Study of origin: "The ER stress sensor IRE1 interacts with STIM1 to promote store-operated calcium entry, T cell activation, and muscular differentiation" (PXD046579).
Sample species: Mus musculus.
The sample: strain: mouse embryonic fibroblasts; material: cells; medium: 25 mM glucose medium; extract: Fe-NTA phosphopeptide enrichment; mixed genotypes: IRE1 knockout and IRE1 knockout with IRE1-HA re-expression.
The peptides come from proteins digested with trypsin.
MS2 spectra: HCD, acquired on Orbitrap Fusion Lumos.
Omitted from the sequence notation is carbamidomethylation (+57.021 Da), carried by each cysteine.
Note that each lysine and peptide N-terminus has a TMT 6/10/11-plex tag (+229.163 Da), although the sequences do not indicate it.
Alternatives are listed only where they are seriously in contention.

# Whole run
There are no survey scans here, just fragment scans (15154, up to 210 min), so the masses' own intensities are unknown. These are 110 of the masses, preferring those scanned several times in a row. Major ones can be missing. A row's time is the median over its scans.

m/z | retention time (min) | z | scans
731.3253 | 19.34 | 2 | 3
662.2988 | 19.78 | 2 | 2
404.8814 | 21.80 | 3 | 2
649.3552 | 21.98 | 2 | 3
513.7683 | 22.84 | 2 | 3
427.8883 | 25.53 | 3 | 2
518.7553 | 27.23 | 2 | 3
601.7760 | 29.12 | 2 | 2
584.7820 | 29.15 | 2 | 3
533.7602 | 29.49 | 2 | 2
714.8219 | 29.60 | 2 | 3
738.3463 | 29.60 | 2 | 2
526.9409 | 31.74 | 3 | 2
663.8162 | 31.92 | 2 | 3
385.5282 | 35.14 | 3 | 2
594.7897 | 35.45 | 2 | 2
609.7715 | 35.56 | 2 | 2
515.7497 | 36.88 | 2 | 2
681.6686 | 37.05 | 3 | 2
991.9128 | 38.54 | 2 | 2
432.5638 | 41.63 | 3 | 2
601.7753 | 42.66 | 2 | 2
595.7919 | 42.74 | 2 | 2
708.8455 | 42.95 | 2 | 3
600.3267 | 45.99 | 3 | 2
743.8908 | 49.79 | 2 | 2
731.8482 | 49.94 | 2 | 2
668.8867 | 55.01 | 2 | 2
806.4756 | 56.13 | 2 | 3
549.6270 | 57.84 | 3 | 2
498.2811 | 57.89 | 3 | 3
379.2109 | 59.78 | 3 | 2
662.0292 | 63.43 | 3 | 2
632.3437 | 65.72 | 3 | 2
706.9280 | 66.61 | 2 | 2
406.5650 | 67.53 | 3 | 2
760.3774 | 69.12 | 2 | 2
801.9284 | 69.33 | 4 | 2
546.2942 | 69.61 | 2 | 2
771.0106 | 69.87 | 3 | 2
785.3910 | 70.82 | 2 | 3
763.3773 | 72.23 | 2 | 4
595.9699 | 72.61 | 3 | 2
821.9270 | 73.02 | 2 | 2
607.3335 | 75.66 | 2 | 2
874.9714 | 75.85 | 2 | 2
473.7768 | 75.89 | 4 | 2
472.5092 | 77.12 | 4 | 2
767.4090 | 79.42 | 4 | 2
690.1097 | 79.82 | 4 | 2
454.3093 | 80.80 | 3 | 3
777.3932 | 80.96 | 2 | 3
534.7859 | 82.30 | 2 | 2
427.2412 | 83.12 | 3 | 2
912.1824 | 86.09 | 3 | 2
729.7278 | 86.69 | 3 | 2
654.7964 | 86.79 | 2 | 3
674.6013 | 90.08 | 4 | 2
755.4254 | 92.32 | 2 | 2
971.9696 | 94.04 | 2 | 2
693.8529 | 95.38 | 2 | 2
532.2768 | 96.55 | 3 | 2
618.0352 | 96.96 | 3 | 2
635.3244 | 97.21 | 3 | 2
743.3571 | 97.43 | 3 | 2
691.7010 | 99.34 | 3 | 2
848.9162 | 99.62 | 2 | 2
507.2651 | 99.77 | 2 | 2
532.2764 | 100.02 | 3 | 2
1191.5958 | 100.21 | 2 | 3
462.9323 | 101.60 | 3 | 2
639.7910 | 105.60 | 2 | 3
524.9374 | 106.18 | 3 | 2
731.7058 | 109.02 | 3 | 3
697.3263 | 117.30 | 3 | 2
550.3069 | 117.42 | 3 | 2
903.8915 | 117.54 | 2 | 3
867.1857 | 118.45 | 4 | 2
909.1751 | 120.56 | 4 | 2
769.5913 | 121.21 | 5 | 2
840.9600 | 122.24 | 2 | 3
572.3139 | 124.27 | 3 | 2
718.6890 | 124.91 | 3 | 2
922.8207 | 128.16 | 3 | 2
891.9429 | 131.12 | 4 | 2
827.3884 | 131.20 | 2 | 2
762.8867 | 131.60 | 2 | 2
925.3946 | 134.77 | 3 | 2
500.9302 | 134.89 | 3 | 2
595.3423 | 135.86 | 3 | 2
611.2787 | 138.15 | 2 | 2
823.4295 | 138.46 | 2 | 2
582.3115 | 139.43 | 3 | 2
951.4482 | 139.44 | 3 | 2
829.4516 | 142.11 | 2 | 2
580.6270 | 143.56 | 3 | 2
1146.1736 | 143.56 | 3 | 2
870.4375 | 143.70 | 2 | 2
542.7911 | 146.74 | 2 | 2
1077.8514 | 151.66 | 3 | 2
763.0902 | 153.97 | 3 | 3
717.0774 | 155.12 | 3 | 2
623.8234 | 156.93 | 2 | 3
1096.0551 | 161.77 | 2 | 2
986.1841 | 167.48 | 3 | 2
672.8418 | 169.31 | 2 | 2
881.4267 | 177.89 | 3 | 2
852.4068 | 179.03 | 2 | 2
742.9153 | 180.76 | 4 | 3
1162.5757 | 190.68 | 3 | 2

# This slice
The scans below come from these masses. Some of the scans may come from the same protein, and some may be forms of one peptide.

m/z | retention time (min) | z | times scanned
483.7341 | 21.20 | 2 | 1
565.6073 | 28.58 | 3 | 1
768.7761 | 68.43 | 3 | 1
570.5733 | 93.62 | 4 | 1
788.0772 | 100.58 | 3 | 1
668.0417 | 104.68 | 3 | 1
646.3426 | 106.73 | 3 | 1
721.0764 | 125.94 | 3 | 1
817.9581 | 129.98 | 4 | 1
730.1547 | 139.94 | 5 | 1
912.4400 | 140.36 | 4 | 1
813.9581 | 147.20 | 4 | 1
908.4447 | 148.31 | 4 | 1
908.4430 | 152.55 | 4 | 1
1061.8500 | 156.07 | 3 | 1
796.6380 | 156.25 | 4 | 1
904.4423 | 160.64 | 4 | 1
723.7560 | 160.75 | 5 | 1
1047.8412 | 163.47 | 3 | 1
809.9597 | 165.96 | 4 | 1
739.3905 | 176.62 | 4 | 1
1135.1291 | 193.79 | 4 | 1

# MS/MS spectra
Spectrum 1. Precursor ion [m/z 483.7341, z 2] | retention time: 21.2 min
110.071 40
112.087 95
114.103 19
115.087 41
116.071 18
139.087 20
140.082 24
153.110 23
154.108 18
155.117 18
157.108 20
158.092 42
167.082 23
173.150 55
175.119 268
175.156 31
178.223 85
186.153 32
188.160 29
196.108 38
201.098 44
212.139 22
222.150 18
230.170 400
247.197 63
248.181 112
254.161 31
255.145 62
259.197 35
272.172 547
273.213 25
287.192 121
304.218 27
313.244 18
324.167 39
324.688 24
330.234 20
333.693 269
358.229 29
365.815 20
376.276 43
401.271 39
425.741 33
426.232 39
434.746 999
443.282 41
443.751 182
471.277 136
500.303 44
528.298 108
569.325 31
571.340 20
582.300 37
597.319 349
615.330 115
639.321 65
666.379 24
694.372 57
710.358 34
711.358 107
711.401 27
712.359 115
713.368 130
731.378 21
Peak assignments: 434.746 = precursor-H3PO4²⁺; 272.172 = y2; 230.170 = tag ion; 597.319 = b5-H3PO4; 175.119 = y1; 471.277 = b3; 287.192 = b1; 528.298 = b4; 112.087 = R-NH3 immonium; 255.145 = y2-NH3; 694.372 = b6-H3PO4; 500.303 = a4; 158.092 = y1-NH3; 443.282 = a3; 582.300 = y6-H3PO4; 259.197 = a1; 254.161 = y2-H2O; 157.108 = y1-H2O
First choice: GPSGS[+79.9663]PR [0.98]

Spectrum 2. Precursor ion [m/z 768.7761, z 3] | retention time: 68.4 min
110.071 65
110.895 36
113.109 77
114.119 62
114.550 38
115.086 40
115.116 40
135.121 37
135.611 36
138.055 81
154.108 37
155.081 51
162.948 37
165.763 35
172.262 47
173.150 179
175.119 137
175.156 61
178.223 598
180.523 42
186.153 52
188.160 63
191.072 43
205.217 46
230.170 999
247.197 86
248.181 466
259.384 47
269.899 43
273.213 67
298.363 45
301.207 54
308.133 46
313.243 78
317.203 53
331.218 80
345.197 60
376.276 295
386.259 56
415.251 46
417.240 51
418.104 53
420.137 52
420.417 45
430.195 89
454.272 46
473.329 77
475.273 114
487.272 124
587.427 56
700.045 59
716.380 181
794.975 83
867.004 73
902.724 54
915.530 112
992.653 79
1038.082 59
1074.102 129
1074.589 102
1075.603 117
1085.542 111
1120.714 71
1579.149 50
Peak assignments: 230.170 = tag ion; 376.276 = y1; 716.380 = b6; 475.273 = b3; 915.530 = y15²⁺; 1085.542 = b11; 794.975 = y12²⁺; 331.218 = b1; 992.653 = y5; 867.004 = y14²⁺; 1120.714 = y6
First choice: TGSPGSPSAGGVQSTAKK [0.90]

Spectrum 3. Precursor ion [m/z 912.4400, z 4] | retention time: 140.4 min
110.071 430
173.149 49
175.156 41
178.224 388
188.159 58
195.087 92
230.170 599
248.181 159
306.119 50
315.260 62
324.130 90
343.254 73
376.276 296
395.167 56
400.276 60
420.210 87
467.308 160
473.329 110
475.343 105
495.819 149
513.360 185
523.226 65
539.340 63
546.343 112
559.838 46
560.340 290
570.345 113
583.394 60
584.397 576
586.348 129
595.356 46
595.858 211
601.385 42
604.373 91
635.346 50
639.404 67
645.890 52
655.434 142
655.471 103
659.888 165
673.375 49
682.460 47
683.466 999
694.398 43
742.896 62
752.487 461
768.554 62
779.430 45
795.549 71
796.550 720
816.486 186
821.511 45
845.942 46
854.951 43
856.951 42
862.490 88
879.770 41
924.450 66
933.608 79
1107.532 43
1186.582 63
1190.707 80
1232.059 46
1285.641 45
Peak assignments: 683.466 = b5; 796.550 = b6; 230.170 = tag ion; 584.397 = b4; 752.487 = y5-CH4SO; 110.071 = H immonium; 376.276 = y1; 560.340 = b9²⁺; 595.858 = b10²⁺; 816.486 = y5; 513.360 = b3; 659.888 = b11²⁺; 467.308 = b7²⁺; 495.819 = b8²⁺; 655.434 = y4-CH4SO; 475.343 = y2; 655.471 = a5; 195.087 = int HG; 604.373 = y3-H2O; 324.130 = int HGE; 1190.707 = b10; 933.608 = b7; 343.254 = b1; 768.554 = a6; 315.260 = a1; 400.276 = b2; 395.167 = int HGEA; 306.119 = int HGE-H2O; 845.942 = b14-H2O²⁺; 854.951 = b14²⁺
First choice: LGLAVIHGEAQCTELDM[+15.9949]DDGRHS[+79.9663]PPM[+15.9949]VK [0.85]; LGLAVIHGEAQCT[+79.9663]ELDM[+15.9949]DDGRHSPPM[+15.9949]VK [0.15]

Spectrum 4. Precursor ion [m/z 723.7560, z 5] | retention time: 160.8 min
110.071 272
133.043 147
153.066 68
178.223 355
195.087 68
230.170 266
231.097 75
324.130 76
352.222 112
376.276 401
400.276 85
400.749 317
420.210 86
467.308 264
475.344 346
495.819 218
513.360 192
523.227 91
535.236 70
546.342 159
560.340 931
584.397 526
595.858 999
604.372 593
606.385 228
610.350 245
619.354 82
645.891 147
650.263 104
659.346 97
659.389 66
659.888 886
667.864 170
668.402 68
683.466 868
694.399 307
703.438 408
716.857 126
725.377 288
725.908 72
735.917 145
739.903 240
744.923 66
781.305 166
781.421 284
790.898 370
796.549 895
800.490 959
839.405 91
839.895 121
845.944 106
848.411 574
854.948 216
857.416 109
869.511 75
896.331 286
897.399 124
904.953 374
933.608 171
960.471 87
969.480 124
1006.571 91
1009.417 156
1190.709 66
Relative to scan 3, the neutral mass is about 31.99 Da lighter. Shared peaks include that scan's b8²⁺, b9²⁺, b10, b10²⁺, b11²⁺, b14²⁺, y1 and y2.
Peak assignments: 595.858 = b10²⁺; 800.490 = y5; 560.340 = b9²⁺; 796.549 = b6; 659.888 = b11²⁺; 683.466 = b5; 848.411 = y13-H3PO4²⁺; 584.397 = b4; 703.438 = y4; 376.276 = y1; 904.953 = y14-H3PO4²⁺; 790.898 = y12-H3PO4²⁺; 475.344 = y2; 400.749 = y5²⁺; 725.377 = y11-H3PO4²⁺; 781.421 = b13-H2O²⁺; 110.071 = H immonium; 230.170 = tag ion; 467.308 = b7²⁺; 610.350 = y9-H3PO4²⁺; 739.903 = b12²⁺; 606.385 = y3; 495.819 = b8²⁺; 854.948 = b14²⁺; 513.360 = b3; 933.608 = b7; 667.864 = y10-H3PO4²⁺; 133.043 = C(cam) immonium; 716.857 = y10²⁺; 969.480 = y15-H3PO4²⁺; 897.399 = y13²⁺; 352.222 = y4²⁺; 845.944 = b14-H2O²⁺; 1006.571 = y7-H3PO4; 400.276 = b2; 324.130 = int HGE; 869.511 = y6-H3PO4; 231.097 = int TE; 195.087 = int HG; 1190.709 = b10
First choice: LGLAVIHGEAQCTELDMDDGRHS[+79.9663]PPMVK [0.99]

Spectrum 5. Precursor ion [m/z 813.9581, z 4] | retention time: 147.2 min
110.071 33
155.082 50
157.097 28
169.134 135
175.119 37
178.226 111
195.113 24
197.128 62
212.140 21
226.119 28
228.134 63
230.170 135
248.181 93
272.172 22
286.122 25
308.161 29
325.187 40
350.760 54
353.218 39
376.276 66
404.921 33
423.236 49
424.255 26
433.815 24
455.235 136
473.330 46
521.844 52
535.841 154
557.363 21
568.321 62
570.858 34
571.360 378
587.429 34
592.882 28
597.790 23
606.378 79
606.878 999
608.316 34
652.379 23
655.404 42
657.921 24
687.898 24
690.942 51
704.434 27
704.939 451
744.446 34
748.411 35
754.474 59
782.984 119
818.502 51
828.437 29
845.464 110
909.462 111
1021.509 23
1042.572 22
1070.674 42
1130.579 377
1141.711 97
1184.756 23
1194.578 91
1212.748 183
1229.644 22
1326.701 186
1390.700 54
Peak assignments: 606.878 = b9²⁺; 704.939 = b11²⁺; 571.360 = b8²⁺; 1130.579 = y11-CH4SO; 1326.701 = y13-CH4SO; 1212.748 = b9; 535.841 = b7²⁺; 455.235 = y8²⁺; 230.170 = tag ion; 169.134 = int PV-CO; 782.984 = b13²⁺; 909.462 = y8; 845.464 = y8-CH4SO; 1141.711 = b8; 1194.578 = y11; 228.134 = int VQ; 568.321 = y5; 197.128 = int PV; 754.474 = b12²⁺; 1390.700 = y13; 818.502 = b14²⁺; 155.082 = int PG; 423.236 = y8-CH4SO²⁺; 1070.674 = b7; 655.404 = b10²⁺; 325.187 = int VQP; 353.218 = int PVVG; 175.119 = y1; 748.411 = y7-CH4SO; 587.429 = b1; 157.097 = int VG; 226.119 = int QP; 424.255 = int VQPV; 286.122 = int PGM; 195.113 = int PP; 1184.756 = a9; 597.790 = y11²⁺; 1229.644 = y12-CH4SO; 272.172 = y2
First choice: KAVQGGAAAPVVGAVQPVPGMPPM[+15.9949]PQAPR [0.99]

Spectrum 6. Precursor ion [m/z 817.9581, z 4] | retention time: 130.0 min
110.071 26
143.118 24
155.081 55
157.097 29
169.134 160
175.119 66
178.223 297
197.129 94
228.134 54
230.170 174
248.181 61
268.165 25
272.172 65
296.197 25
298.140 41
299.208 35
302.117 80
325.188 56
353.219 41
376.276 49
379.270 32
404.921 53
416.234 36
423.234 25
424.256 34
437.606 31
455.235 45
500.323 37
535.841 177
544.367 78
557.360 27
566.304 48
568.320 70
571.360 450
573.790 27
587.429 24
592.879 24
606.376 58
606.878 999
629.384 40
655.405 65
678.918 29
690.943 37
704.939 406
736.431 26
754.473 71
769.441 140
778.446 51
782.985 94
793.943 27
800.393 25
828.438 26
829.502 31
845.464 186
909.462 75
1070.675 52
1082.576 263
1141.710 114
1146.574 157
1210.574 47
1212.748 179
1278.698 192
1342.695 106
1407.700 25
Against scan 5, this peptide measures about 16.00 Da heavier. Recurring here: that scan's b11²⁺, b12²⁺, b13²⁺, y1, y2, y5, y8 and y8²⁺. Moved by the same mass: scan 5's y11 to 1210.574.
Peak assignments: 606.878 = b9²⁺; 571.360 = b8²⁺; 704.939 = b11²⁺; 845.464 = y8-CH4SO; 1212.748 = b9; 535.841 = b7²⁺; 230.170 = tag ion; 169.134 = int PV-CO; 1146.574 = y11-CH4SO; 1141.710 = b8; 1342.695 = y13-CH4SO; 782.985 = b13²⁺; 197.129 = int PV; 302.117 = int PGM[+15.9949]; 909.462 = y8; 754.473 = b12²⁺; 568.320 = y5; 175.119 = y1; 272.172 = y2; 655.405 = b10²⁺; 325.188 = int VQP; 155.081 = int PG; 228.134 = int VQ; 1070.675 = b7; 1210.574 = y11; 455.235 = y8²⁺; 353.219 = int PVVG; 500.323 = b6²⁺; 424.256 = int VQPV; 379.270 = b3²⁺; 157.097 = int VG; 268.165 = int APV; 423.234 = y8-CH4SO²⁺; 296.197 = int PVV; 587.429 = b1
First choice: KAVQGGAAAPVVGAVQPVPGM[+15.9949]PPM[+15.9949]PQAPR [0.99]

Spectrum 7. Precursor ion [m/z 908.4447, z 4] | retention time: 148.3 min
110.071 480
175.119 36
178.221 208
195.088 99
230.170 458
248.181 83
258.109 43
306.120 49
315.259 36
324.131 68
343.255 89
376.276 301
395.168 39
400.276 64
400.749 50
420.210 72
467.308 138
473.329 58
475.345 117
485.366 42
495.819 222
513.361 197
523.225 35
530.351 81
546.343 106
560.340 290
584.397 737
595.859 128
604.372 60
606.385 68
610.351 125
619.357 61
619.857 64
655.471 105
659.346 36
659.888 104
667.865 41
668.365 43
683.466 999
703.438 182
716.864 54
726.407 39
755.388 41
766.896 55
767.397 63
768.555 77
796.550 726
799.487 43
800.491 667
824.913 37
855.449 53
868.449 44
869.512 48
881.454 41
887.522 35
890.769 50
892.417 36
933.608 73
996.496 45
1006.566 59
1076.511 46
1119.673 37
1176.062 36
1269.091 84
Compared with scan 3, the neutral mass is about 15.98 Da lighter. Recurring here: scan 3's b7, b7²⁺, b8²⁺, b9²⁺, b10²⁺, b11²⁺, y1 and y2. Moved by the same mass: scan 3's y5 to 800.491.
Peak assignments: 683.466 = b5; 584.397 = b4; 796.550 = b6; 800.491 = y5; 110.071 = H immonium; 230.170 = tag ion; 376.276 = y1; 560.340 = b9²⁺; 495.819 = b8²⁺; 513.361 = b3; 703.438 = y4; 467.308 = b7²⁺; 595.859 = b10²⁺; 610.351 = y9-H3PO4²⁺; 475.345 = y2; 655.471 = a5; 659.888 = b11²⁺; 195.088 = int HG; 343.255 = b1; 768.555 = a6; 933.608 = b7; 324.131 = int HGE; 606.385 = y3; 400.276 = b2; 1006.566 = y7-H3PO4; 400.749 = y5²⁺; 306.120 = int HGE-H2O; 869.512 = y6-H3PO4; 668.365 = y10-H3PO4²⁺ 13C; 258.109 = int GEA; 485.366 = a3; 667.865 = y10-H3PO4²⁺; 395.168 = int HGEA; 1119.673 = b9; 315.259 = a1
First choice: LGLAVIHGEAQCTELDM[+15.9949]DDGRHS[+79.9663]PPMVK [0.99]

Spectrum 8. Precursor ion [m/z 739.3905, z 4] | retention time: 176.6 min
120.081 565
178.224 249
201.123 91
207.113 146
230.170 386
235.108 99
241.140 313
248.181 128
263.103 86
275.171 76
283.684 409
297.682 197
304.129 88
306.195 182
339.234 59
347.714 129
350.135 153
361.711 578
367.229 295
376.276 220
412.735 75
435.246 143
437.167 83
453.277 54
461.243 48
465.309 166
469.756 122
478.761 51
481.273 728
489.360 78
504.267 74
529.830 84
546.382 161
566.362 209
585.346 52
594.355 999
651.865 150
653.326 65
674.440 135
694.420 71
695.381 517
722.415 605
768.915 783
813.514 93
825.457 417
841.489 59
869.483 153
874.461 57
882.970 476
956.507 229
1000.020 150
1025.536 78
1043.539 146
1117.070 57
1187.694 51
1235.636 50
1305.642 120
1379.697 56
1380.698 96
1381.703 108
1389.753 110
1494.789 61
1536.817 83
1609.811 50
Peak assignments: 594.355 = b3; 768.915 = y11²⁺; 481.273 = b2; 722.415 = b4; 361.711 = b4²⁺; 120.081 = F immonium; 695.381 = y10²⁺; 882.970 = y13²⁺; 825.457 = y12²⁺; 230.170 = tag ion; 241.140 = b2²⁺; 367.229 = b1; 956.507 = b6; 376.276 = y1; 566.362 = a3; 297.682 = b3²⁺; 465.309 = y6²⁺; 546.382 = y3; 869.483 = b5; 350.135 = int SFD; 651.865 = y9²⁺; 1000.020 = y15²⁺; 207.113 = int FS-CO; 1043.539 = b7; 435.246 = b5²⁺; 674.440 = y4; 469.756 = b6-H2O²⁺; 1305.642 = b9; 1389.753 = y10; 235.108 = int FS; 813.514 = y5-NH3; 263.103 = int FD; 529.830 = y7²⁺; 437.167 = int SSFD; 1536.817 = y11; 489.360 = y2; 1025.536 = b7-H2O; 694.420 = a4; 653.326 = b9²⁺; 339.234 = a1; 841.489 = a5; 874.461 = y13-NH3²⁺; 1117.070 = y17²⁺; 453.277 = a2; 585.346 = y8-H2O²⁺; 1187.694 = y8; 478.761 = b6²⁺
First choice: HNIQFSSFDIFSDEEVRQGLK [0.99]

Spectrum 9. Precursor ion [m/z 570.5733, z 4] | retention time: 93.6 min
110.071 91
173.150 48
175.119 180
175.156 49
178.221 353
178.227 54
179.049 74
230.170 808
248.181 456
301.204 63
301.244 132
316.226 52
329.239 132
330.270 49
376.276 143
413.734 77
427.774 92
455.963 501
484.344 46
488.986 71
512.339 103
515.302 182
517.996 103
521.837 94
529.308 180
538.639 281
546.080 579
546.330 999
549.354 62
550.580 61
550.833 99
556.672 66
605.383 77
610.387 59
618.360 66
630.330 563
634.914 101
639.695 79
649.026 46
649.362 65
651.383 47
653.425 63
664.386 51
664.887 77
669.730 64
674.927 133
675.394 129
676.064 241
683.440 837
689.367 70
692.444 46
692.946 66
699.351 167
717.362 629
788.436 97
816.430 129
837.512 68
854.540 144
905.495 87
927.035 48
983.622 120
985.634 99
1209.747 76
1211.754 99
Peak assignments: 546.330 = precursor-H3PO4⁴⁺ 13C; 683.440 = y9-H3PO4²⁺; 230.170 = tag ion; 717.362 = b5; 546.080 = precursor-H3PO4⁴⁺; 630.330 = b4; 515.302 = b3; 175.119 = y1; 699.351 = b5-H2O; 854.540 = y6-H3PO4; 329.239 = b1; 301.244 = a1; 816.430 = b6; 675.394 = y8-NH3²⁺; 512.339 = int PGK; 634.914 = y8-H3PO4²⁺; 788.436 = a6; 427.774 = y6-H3PO4²⁺; 664.887 = b9²⁺ 13C; 689.367 = a5; 316.226 = y3²⁺; 664.386 = b9²⁺; 927.035 = y14-H3PO4²⁺
First choice: VADDSVPGKPGS[+79.9663]VKR [0.99]

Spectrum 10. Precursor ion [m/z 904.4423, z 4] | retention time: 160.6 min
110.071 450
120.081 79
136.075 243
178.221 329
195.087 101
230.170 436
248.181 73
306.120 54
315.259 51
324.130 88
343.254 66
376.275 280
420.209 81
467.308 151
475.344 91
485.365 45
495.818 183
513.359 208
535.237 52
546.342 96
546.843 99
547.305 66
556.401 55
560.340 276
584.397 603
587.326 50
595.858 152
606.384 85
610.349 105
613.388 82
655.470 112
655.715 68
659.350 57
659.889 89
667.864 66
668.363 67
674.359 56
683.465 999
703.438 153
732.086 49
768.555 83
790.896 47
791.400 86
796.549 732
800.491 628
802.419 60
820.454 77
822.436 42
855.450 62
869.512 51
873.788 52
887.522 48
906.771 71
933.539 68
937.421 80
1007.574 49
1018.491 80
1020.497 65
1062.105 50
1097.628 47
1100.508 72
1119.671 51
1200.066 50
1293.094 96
Same neutral mass as scan 4, at another charge and at about the same time. The peaks in common include scan 4's b9²⁺, b10²⁺, b11²⁺, y1, y2, y3, y4 and y5.
Peak assignments: 683.465 = b5; 796.549 = b6; 800.491 = y5; 584.397 = b4; 110.071 = H immonium; 230.170 = tag ion; 376.275 = y1; 560.340 = b9²⁺; 513.359 = b3; 495.818 = b8²⁺; 703.438 = y4; 595.858 = b10²⁺; 467.308 = b7²⁺; 655.470 = a5; 610.349 = y9-H3PO4²⁺; 195.087 = int HG; 475.344 = y2; 659.889 = b11²⁺; 324.130 = int HGE; 791.400 = y12-H3PO4²⁺ 13C; 606.384 = y3; 768.555 = a6; 668.363 = y10-H3PO4²⁺ 13C; 343.254 = b1; 667.864 = y10-H3PO4²⁺; 556.401 = a4; 306.120 = int HGE-H2O; 315.259 = a1; 1119.671 = b9; 869.512 = y6-H3PO4; 790.896 = y12-H3PO4²⁺; 485.365 = a3
First choice: LGLAVIHGEAQCTELDMDDGRHS[+79.9663]PPMVK [0.99]

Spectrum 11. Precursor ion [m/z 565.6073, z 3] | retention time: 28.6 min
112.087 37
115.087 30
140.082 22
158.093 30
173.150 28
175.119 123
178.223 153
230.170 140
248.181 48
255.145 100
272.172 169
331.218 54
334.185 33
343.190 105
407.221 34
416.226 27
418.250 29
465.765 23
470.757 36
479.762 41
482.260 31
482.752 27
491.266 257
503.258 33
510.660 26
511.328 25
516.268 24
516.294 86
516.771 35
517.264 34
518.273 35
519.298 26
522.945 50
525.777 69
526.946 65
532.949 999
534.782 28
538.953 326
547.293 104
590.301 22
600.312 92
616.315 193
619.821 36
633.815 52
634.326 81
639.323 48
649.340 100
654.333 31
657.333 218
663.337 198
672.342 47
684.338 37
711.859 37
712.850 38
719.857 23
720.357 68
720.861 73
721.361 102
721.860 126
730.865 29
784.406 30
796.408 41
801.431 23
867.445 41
Peak assignments: 532.949 = precursor-H3PO4³⁺; 491.266 = y10²⁺; 657.333 = y7; 663.337 = b12-H3PO4²⁺; 616.315 = b4-H3PO4; 272.172 = y2; 230.170 = tag ion; 175.119 = y1; 547.293 = b3; 255.145 = y2-NH3; 600.312 = y6; 525.777 = y11-H3PO4²⁺; 331.218 = b1; 633.815 = y13-H3PO4²⁺; 639.323 = y7-H2O; 867.445 = y9-NH3; 796.408 = y8-NH3; 711.859 = b13-H3PO4²⁺; 112.087 = R-NH3 immonium; 619.821 = b11-H3PO4²⁺; 470.757 = b7-H3PO4²⁺; 407.221 = y8²⁺; 503.258 = y5; 482.260 = y10-H2O²⁺; 784.406 = b6-H3PO4; 158.093 = y1-NH3; 418.250 = b2; 416.226 = y4; 482.752 = y10-NH3²⁺; 519.298 = a3; 590.301 = y12-H3PO4²⁺
First choice: TSES[+79.9663]PARGPSGSPR [0.99]

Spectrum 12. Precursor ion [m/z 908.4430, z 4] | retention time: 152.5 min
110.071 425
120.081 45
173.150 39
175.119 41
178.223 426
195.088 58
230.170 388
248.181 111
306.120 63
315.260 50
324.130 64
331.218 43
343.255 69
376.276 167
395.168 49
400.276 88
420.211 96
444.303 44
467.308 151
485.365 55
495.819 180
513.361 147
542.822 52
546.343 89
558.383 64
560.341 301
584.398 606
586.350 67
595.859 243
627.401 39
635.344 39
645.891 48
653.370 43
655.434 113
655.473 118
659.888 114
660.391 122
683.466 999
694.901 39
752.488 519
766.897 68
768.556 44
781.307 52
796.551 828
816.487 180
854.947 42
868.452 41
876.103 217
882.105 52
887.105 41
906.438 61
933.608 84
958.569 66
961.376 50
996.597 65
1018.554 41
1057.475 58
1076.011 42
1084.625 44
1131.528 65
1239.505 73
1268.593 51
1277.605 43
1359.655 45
The same precursor as scan 7, but 4 min later. A modification may sit on another residue here, which would move the fragments between the two sites. The peaks in common include scan 7's b6, b7, b7²⁺, b8²⁺, b9²⁺, b10²⁺, b11²⁺ and y1.
Peak assignments: 683.466 = b5; 796.551 = b6; 584.398 = b4; 752.488 = y5-CH4SO; 110.071 = H immonium; 230.170 = tag ion; 560.341 = b9²⁺; 595.859 = b10²⁺; 816.487 = y5; 495.819 = b8²⁺; 376.276 = y1; 467.308 = b7²⁺; 513.361 = b3; 660.391 = b11²⁺ 13C; 655.473 = a5; 659.888 = b11²⁺; 655.434 = y4-CH4SO; 400.276 = b2; 933.608 = b7; 343.255 = b1; 324.130 = int HGE; 558.383 = y3-CH4SO; 306.120 = int HGE-H2O; 195.088 = int HG; 485.365 = a3; 315.260 = a1; 395.168 = int HGEA; 768.556 = a6; 854.947 = b14²⁺
First choice: LGLAVIHGEAQCTELDMDDGRHS[+79.9663]PPM[+15.9949]VK [0.95]

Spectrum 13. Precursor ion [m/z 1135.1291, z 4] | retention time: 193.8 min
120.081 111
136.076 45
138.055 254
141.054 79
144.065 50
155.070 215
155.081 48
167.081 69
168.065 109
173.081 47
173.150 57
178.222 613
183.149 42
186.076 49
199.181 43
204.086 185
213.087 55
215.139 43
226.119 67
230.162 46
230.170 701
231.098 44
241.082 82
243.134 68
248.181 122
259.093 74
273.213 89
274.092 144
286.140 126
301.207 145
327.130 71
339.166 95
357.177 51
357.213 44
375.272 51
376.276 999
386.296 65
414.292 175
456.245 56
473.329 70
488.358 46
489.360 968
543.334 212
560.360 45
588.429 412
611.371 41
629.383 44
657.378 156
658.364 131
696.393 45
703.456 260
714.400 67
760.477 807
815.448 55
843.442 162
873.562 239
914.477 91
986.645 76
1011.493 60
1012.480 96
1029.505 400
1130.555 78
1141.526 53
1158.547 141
Peak assignments: no ion series assigned
First choice: no confident match

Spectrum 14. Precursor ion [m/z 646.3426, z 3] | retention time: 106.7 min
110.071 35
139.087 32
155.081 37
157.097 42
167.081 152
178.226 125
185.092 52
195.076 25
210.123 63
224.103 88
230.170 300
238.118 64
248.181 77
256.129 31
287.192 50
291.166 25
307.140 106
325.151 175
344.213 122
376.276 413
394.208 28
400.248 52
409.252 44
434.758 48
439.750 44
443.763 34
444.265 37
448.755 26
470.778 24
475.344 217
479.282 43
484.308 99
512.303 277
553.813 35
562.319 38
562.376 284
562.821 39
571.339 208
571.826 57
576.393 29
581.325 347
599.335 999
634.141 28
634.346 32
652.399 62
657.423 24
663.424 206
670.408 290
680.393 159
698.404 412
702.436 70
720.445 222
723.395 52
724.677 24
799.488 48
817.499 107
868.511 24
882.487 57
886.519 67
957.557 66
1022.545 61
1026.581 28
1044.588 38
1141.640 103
Peak assignments: 599.335 = b5; 376.276 = y1; 698.404 = b6; 581.325 = b5-H2O; 230.170 = tag ion; 670.408 = a6; 562.376 = y3; 512.303 = b4; 720.445 = y5; 475.344 = y2; 571.339 = a5; 663.424 = y4; 680.393 = b6-H2O; 167.081 = int PS-H2O; 344.213 = b2; 817.499 = y6; 1141.640 = y10-H3PO4; 484.308 = a4; 702.436 = y5-H2O; 886.519 = y7-H3PO4; 957.557 = y8-H3PO4; 238.118 = int PAS-H2O; 1022.545 = b10-H3PO4; 882.487 = b8; 400.248 = y6-H2O²⁺; 185.092 = int PS; 287.192 = b1; 799.488 = y6-H2O; 409.252 = y6²⁺; 479.282 = y8-H3PO4²⁺; 157.097 = int PS-CO; 1044.588 = y9-H3PO4; 155.081 = int GP; 444.265 = y7-H3PO4²⁺ 13C; 443.763 = y7-H3PO4²⁺; 256.129 = int PAS
First choice: GGPASVPSAS[+79.9663]PGTSVK [0.99]

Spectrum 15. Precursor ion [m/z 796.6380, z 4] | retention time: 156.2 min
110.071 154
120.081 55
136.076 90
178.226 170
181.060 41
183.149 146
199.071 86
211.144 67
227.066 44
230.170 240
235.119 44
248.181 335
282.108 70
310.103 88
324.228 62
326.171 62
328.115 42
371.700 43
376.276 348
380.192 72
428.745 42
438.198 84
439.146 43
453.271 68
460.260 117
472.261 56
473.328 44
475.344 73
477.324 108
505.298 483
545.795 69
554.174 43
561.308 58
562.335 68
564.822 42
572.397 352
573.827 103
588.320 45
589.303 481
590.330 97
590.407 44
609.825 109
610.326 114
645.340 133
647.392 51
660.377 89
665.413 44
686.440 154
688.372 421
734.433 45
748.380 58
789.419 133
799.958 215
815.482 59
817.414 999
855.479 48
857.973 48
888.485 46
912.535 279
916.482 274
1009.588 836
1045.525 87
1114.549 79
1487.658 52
Peak assignments: 817.414 = b5; 1009.588 = y7; 505.298 = y7²⁺; 589.303 = b3; 688.372 = b4; 572.397 = y3; 376.276 = y1; 912.535 = y6; 916.482 = b6; 230.170 = tag ion; 799.958 = y12²⁺; 110.071 = H immonium; 686.440 = y4; 183.149 = int PI-CO; 789.419 = a5; 460.260 = b2; 573.827 = y8²⁺; 590.330 = int PILEH; 660.377 = a4; 1045.525 = b7; 438.198 = int PPEN; 1114.549 = b8-H3PO4; 475.344 = y2; 380.192 = int LEH; 453.271 = int PILE; 211.144 = int PI; 326.171 = int DPI; 324.228 = int PIL; 815.482 = y5; 561.308 = a3; 1487.658 = b11-H3PO4; 888.485 = a6; 235.119 = int HP; 564.822 = y8-H2O²⁺
First choice: TEEVEVES[+79.9663]EEDPILEHPPENPVK [0.99]

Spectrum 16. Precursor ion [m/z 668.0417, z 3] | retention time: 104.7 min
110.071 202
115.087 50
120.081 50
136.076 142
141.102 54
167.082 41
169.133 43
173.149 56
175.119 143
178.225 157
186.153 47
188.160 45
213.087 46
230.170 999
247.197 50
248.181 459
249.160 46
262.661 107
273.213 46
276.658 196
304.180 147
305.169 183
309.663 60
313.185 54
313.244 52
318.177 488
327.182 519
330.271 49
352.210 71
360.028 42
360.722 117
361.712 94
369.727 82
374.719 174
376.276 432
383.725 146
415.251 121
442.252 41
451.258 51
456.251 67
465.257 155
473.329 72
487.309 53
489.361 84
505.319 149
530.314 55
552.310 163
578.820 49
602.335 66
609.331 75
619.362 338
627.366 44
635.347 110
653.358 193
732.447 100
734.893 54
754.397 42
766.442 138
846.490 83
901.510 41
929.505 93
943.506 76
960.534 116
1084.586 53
Peak assignments: 230.170 = tag ion; 327.182 = b4²⁺; 318.177 = b4-H2O²⁺; 376.276 = y1; 619.362 = y3; 110.071 = H immonium; 276.658 = b3²⁺; 653.358 = b4; 374.719 = b5-H2O²⁺; 552.310 = b3; 465.257 = b6²⁺; 505.319 = y2; 383.725 = b5²⁺; 136.076 = Y immonium; 766.442 = b5; 415.251 = b2; 960.534 = y6; 635.347 = b4-H2O; 732.447 = y4; 929.505 = b6; 846.490 = y5; 943.506 = y6-NH3; 456.251 = b6-H2O²⁺; 602.335 = y3-NH3; 487.309 = y2-H2O; 578.820 = b8²⁺; 273.213 = a1; 901.510 = a6
First choice: ANHTIYINNLNEK [0.99]

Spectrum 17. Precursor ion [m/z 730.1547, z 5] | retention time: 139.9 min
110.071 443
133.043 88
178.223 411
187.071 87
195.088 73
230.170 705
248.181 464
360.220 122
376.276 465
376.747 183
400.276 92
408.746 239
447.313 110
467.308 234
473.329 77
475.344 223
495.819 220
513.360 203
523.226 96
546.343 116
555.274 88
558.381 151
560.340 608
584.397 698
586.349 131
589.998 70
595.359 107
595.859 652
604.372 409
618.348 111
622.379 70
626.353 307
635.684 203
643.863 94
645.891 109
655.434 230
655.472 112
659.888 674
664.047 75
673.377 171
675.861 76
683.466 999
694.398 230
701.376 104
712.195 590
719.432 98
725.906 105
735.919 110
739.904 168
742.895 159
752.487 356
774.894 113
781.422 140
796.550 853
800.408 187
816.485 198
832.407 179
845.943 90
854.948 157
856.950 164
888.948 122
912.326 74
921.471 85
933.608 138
Same neutral mass as scan 3, in a different charge state and at about the same time. The peaks in common include scan 3's b8²⁺, b9²⁺, b10²⁺, b11²⁺, b14²⁺, y1, y2 and y5.
Peak assignments: 683.466 = b5; 796.550 = b6; 230.170 = tag ion; 584.397 = b4; 659.888 = b11²⁺; 595.859 = b10²⁺; 560.340 = b9²⁺; 376.276 = y1; 110.071 = H immonium; 604.372 = y3-H2O; 752.487 = y5-CH4SO; 408.746 = y5²⁺; 467.308 = b7²⁺; 655.434 = y4-CH4SO; 475.344 = y2; 495.819 = b8²⁺; 513.360 = b3; 816.485 = y5; 376.747 = y5-CH4SO²⁺; 739.904 = b12²⁺; 854.948 = b14²⁺; 558.381 = y3-CH4SO; 781.422 = b13-H2O²⁺; 933.608 = b7; 360.220 = y4²⁺; 655.472 = a5; 618.348 = y9-H3PO4²⁺; 719.432 = y4; 400.276 = b2; 845.943 = b14-H2O²⁺; 133.043 = C(cam) immonium; 187.071 = int GE; 675.861 = y10-H3PO4²⁺; 195.088 = int HG; 622.379 = y3
First choice: LGLAVIHGEAQCTELDM[+15.9949]DDGRHS[+79.9663]PPM[+15.9949]VK [0.98]

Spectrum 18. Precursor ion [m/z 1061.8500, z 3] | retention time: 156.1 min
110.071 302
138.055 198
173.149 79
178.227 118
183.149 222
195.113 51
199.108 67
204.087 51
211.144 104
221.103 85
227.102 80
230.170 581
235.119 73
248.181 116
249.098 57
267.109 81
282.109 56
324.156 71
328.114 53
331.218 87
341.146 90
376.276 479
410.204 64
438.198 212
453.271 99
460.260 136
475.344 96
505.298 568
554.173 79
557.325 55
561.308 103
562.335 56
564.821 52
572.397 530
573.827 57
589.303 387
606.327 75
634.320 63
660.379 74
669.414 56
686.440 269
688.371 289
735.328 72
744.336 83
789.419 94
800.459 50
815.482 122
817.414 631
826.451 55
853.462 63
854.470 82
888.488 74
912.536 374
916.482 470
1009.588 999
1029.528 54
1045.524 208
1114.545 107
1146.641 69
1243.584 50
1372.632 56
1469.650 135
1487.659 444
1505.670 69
Same neutral mass as scan 15, at another charge and at about the same time. Shared peaks include scan 15's y2, y3, y4, y5, y6, y7, y7²⁺ and y8²⁺.
Peak assignments: 1009.588 = y7; 817.414 = b5; 230.170 = tag ion; 505.298 = y7²⁺; 572.397 = y3; 376.276 = y1; 916.482 = b6; 1487.659 = b11-H3PO4; 589.303 = b3; 912.536 = y6; 110.071 = H immonium; 688.371 = b4; 686.440 = y4; 183.149 = int PI-CO; 438.198 = int PPEN; 1045.524 = b7; 460.260 = b2; 815.482 = y5; 1114.545 = b8-H3PO4; 211.144 = int PI; 561.308 = a3; 453.271 = int PILE; 475.344 = y2; 789.419 = a5; 341.146 = int PEN; 331.218 = b1; 267.109 = int EH; 227.102 = int PE; 660.379 = a4; 888.488 = a6; 235.119 = int HP; 324.156 = int PPE; 1146.641 = y8; 199.108 = int PE-CO; 634.320 = int PPENPV; 249.098 = int EH-H2O; 573.827 = y8²⁺; 669.414 = y4-NH3; 1372.632 = b10-H3PO4; 564.821 = y8-H2O²⁺; 195.113 = int PP; 1243.584 = b9-H3PO4
First choice: TEEVEVES[+79.9663]EEDPILEHPPENPVK [0.99]

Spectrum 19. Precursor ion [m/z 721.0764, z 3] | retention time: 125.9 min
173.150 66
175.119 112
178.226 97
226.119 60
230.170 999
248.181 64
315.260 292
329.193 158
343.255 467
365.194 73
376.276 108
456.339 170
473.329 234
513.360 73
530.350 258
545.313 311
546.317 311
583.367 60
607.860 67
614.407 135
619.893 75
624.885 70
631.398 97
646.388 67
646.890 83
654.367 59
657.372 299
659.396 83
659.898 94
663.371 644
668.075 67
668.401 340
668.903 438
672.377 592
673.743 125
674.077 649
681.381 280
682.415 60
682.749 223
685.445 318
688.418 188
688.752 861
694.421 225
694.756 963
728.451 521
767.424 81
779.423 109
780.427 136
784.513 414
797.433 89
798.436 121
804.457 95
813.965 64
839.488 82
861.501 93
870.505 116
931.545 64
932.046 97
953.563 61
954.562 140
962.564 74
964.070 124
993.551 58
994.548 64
Peak assignments: 230.170 = tag ion; 728.451 = y5; 343.255 = b1; 668.903 = b11-H3PO4²⁺ 13C; 784.513 = b6; 668.401 = b11-H3PO4²⁺; 685.445 = b5; 315.260 = a1; 530.350 = y3; 473.329 = y2; 688.418 = precursor-H3PO4³⁺; 456.339 = b2; 614.407 = b4; 376.276 = y1; 631.398 = y4; 804.457 = y14-H3PO4²⁺; 513.360 = b3; 624.885 = b10-H2O²⁺; 583.367 = b9²⁺
First choice: LIGTAVPQRTS[+79.9663]PTGPK [0.65]; LIGTAVPQRT[+79.9663]SPTGPK [0.30]

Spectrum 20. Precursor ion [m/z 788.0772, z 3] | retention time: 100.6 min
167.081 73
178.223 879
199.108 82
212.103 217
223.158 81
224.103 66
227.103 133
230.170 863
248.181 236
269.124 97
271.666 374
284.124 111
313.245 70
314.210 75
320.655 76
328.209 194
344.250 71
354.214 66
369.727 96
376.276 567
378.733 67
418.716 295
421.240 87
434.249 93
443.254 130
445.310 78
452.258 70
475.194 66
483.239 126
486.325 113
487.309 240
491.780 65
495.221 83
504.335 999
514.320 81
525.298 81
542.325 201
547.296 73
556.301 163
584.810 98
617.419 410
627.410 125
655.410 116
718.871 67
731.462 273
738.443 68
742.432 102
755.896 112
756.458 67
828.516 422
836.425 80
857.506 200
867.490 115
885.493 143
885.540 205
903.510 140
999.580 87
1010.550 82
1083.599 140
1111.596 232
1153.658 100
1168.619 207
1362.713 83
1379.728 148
Peak assignments: 504.335 = y2; 230.170 = tag ion; 376.276 = y1; 828.516 = y5; 617.419 = y3; 271.666 = b3-H3PO4²⁺; 418.716 = b5-H2O²⁺; 731.462 = y4; 487.309 = y2-NH3; 1111.596 = b8-H3PO4; 212.103 = int PN; 1168.619 = b9-H3PO4; 885.540 = y6; 542.325 = b3-H3PO4; 328.209 = b4-H3PO4²⁺; 556.301 = b8-H3PO4²⁺; 885.493 = b6-H3PO4; 227.103 = int EP; 443.254 = b6-H3PO4²⁺; 483.239 = b6-H2O²⁺; 655.410 = b4-H3PO4; 486.325 = y2-H2O; 284.124 = int PEG; 1153.658 = y9; 584.810 = b9-H3PO4²⁺; 269.124 = int GPN; 999.580 = y7; 1362.713 = y11-NH3; 495.221 = int PEGPN; 199.108 = int EP-CO; 836.425 = b5-H2O; 445.310 = a2; 320.655 = b3²⁺; 718.871 = b12-H3PO4²⁺; 756.458 = b5-H3PO4; 378.733 = b5-H3PO4²⁺; 491.780 = b7-H3PO4²⁺
First choice: RSS[+79.9663]ITEPEGPNGPNIQK [0.75]; RS[+79.9663]SITEPEGPNGPNIQK [0.25]

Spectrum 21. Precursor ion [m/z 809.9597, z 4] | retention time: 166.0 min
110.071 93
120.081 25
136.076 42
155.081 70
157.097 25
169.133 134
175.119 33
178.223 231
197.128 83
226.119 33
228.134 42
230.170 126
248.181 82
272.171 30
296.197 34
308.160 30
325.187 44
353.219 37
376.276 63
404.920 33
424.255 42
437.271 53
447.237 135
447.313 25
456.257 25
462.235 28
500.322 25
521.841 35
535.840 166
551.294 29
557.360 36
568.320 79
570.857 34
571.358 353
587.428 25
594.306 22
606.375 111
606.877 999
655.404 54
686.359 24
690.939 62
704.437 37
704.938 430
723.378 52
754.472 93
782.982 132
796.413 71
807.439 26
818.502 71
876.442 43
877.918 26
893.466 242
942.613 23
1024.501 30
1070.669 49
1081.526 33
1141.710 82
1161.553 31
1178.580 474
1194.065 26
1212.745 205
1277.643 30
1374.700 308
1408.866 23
Relative to scan 5, this peptide measures about 15.99 Da lighter. Recurring here: scan 5's b10²⁺, b11²⁺, b12²⁺, b13²⁺, b14²⁺, y1, y2 and y5. Shifted by that mass, divided by the ion's charge: scan 5's y8 to 893.466, y8²⁺ to 447.237, y11 to 1178.580, y13 to 1374.700.
Peak assignments: 606.877 = b9²⁺; 1178.580 = y11; 704.938 = b11²⁺; 571.358 = b8²⁺; 1374.700 = y13; 893.466 = y8; 1212.745 = b9; 535.840 = b7²⁺; 447.237 = y8²⁺; 169.133 = int PV-CO; 782.982 = b13²⁺; 230.170 = tag ion; 754.472 = b12²⁺; 197.128 = int PV; 1141.710 = b8; 568.320 = y5; 818.502 = b14²⁺; 796.413 = y7; 155.081 = int PG; 655.404 = b10²⁺; 1070.669 = b7; 325.187 = int VQP; 876.442 = y8-NH3; 228.134 = int VQ; 424.255 = int VQPV; 353.219 = int PVVG; 296.197 = int PVV; 1081.526 = y10; 175.119 = y1; 226.119 = int QP; 1161.553 = y11-NH3; 1277.643 = y12; 272.171 = y2; 1024.501 = y9; 551.294 = y5-NH3; 157.097 = int VG; 587.428 = b1; 500.322 = b6²⁺; 942.613 = b5; 1408.866 = b11
First choice: KAVQGGAAAPVVGAVQPVPGMPPMPQAPR [0.99]

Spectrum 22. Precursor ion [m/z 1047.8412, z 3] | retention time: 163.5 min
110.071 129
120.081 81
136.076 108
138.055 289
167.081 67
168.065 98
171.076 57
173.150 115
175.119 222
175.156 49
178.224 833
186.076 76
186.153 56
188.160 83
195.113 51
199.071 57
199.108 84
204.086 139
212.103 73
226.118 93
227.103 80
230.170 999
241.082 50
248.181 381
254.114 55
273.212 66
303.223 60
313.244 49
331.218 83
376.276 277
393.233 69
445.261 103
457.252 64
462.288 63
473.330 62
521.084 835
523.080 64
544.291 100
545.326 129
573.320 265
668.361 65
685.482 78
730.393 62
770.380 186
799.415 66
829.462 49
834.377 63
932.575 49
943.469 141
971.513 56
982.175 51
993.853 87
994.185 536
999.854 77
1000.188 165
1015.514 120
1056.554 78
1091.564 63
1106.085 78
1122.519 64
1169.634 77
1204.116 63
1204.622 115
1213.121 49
Peak assignments: 230.170 = tag ion; 573.320 = b3; 175.119 = y1; 770.380 = y7-CH4SO; 943.469 = b7; 545.326 = a3; 445.261 = b2; 331.218 = b1; 1056.554 = b8; 1169.634 = b9; 799.415 = b5; 457.252 = y4-CH4SO; 834.377 = y7; 303.223 = a1
First choice: TNQPESGLLSAASLEIGSRS[+79.9663]PSEM[+15.9949]AQR [0.40]; TNQPESGLLS[+79.9663]AASLEIGSRSPSEM[+15.9949]AQR [0.15]; TNQPESGLLSAASLEIGS[+79.9663]RSPSEM[+15.9949]AQR [0.15]; TNQPESGLLSAAS[+79.9663]LEIGSRSPSEM[+15.9949]AQR [0.15]

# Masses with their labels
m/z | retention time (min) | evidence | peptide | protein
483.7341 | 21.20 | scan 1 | GPSGS[+79.9663]PR | Dync1li2
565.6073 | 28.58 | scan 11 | TSES[+79.9663]PARGPSGSPR | Dync1li2
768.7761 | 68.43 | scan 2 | TGSPGSPSAGGVQSTAKK | Dync1li2
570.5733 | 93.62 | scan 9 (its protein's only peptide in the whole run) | VADDSVPGKPGS[+79.9663]VKR | Smg6 (rests on one peptide)
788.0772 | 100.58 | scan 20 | RSS[+79.9663]ITEPEGPNGPNIQK (site uncertain) | Tp53bp2
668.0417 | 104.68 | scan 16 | ANHTIYINNLNEK | Snrpa
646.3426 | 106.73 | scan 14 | GGPASVPSAS[+79.9663]PGTSVK | Dync1li2
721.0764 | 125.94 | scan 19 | LIGTAVPQRTS[+79.9663]PTGPK (site uncertain) | Mapre3
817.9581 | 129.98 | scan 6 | KAVQGGAAAPVVGAVQPVPGM[+15.9949]PPM[+15.9949]PQAPR | Snrpa
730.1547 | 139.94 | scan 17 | LGLAVIHGEAQCTELDM[+15.9949]DDGRHS[+79.9663]PPM[+15.9949]VK | Prpsap1
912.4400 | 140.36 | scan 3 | LGLAVIHGEAQCTELDM[+15.9949]DDGRHS[+79.9663]PPM[+15.9949]VK (site uncertain) | Prpsap1
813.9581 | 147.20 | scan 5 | KAVQGGAAAPVVGAVQPVPGMPPM[+15.9949]PQAPR | Snrpa
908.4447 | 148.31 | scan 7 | LGLAVIHGEAQCTELDM[+15.9949]DDGRHS[+79.9663]PPMVK | Prpsap1
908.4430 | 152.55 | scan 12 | LGLAVIHGEAQCTELDMDDGRHS[+79.9663]PPM[+15.9949]VK | Prpsap1
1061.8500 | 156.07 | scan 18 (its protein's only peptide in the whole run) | TEEVEVES[+79.9663]EEDPILEHPPENPVK | Impact (rests on one peptide)
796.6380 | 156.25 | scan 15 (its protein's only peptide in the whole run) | TEEVEVES[+79.9663]EEDPILEHPPENPVK | Impact (rests on one peptide)
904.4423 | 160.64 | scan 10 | LGLAVIHGEAQCTELDMDDGRHS[+79.9663]PPMVK | Prpsap1
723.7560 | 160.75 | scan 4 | LGLAVIHGEAQCTELDMDDGRHS[+79.9663]PPMVK | Prpsap1
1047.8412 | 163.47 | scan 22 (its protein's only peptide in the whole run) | TNQPESGLLSAASLEIGSRS[+79.9663]PSEM[+15.9949]AQR (site uncertain) | Pask (rests on one peptide)
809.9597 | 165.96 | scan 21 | KAVQGGAAAPVVGAVQPVPGMPPMPQAPR | Snrpa
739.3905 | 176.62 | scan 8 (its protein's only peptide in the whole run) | HNIQFSSFDIFSDEEVRQGLK | Glrx3 (rests on one peptide)
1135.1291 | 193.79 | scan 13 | unknown | -

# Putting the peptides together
- Scans 1, 2, 11 and 14: 4 peptides of Cytoplasmic dynein 1 light intermediate chain 2 (Dync1li2, Q6PDL0). These scans cover residues 380-393, 398-413 and 441-458 of its 492 residues.
- Scans 5, 6, 16 and 21: 2 peptides of U1 small nuclear ribonucleoprotein A (Snrpa, Q62189). These scans cover residues 14-26 and 129-157 of its 287 residues.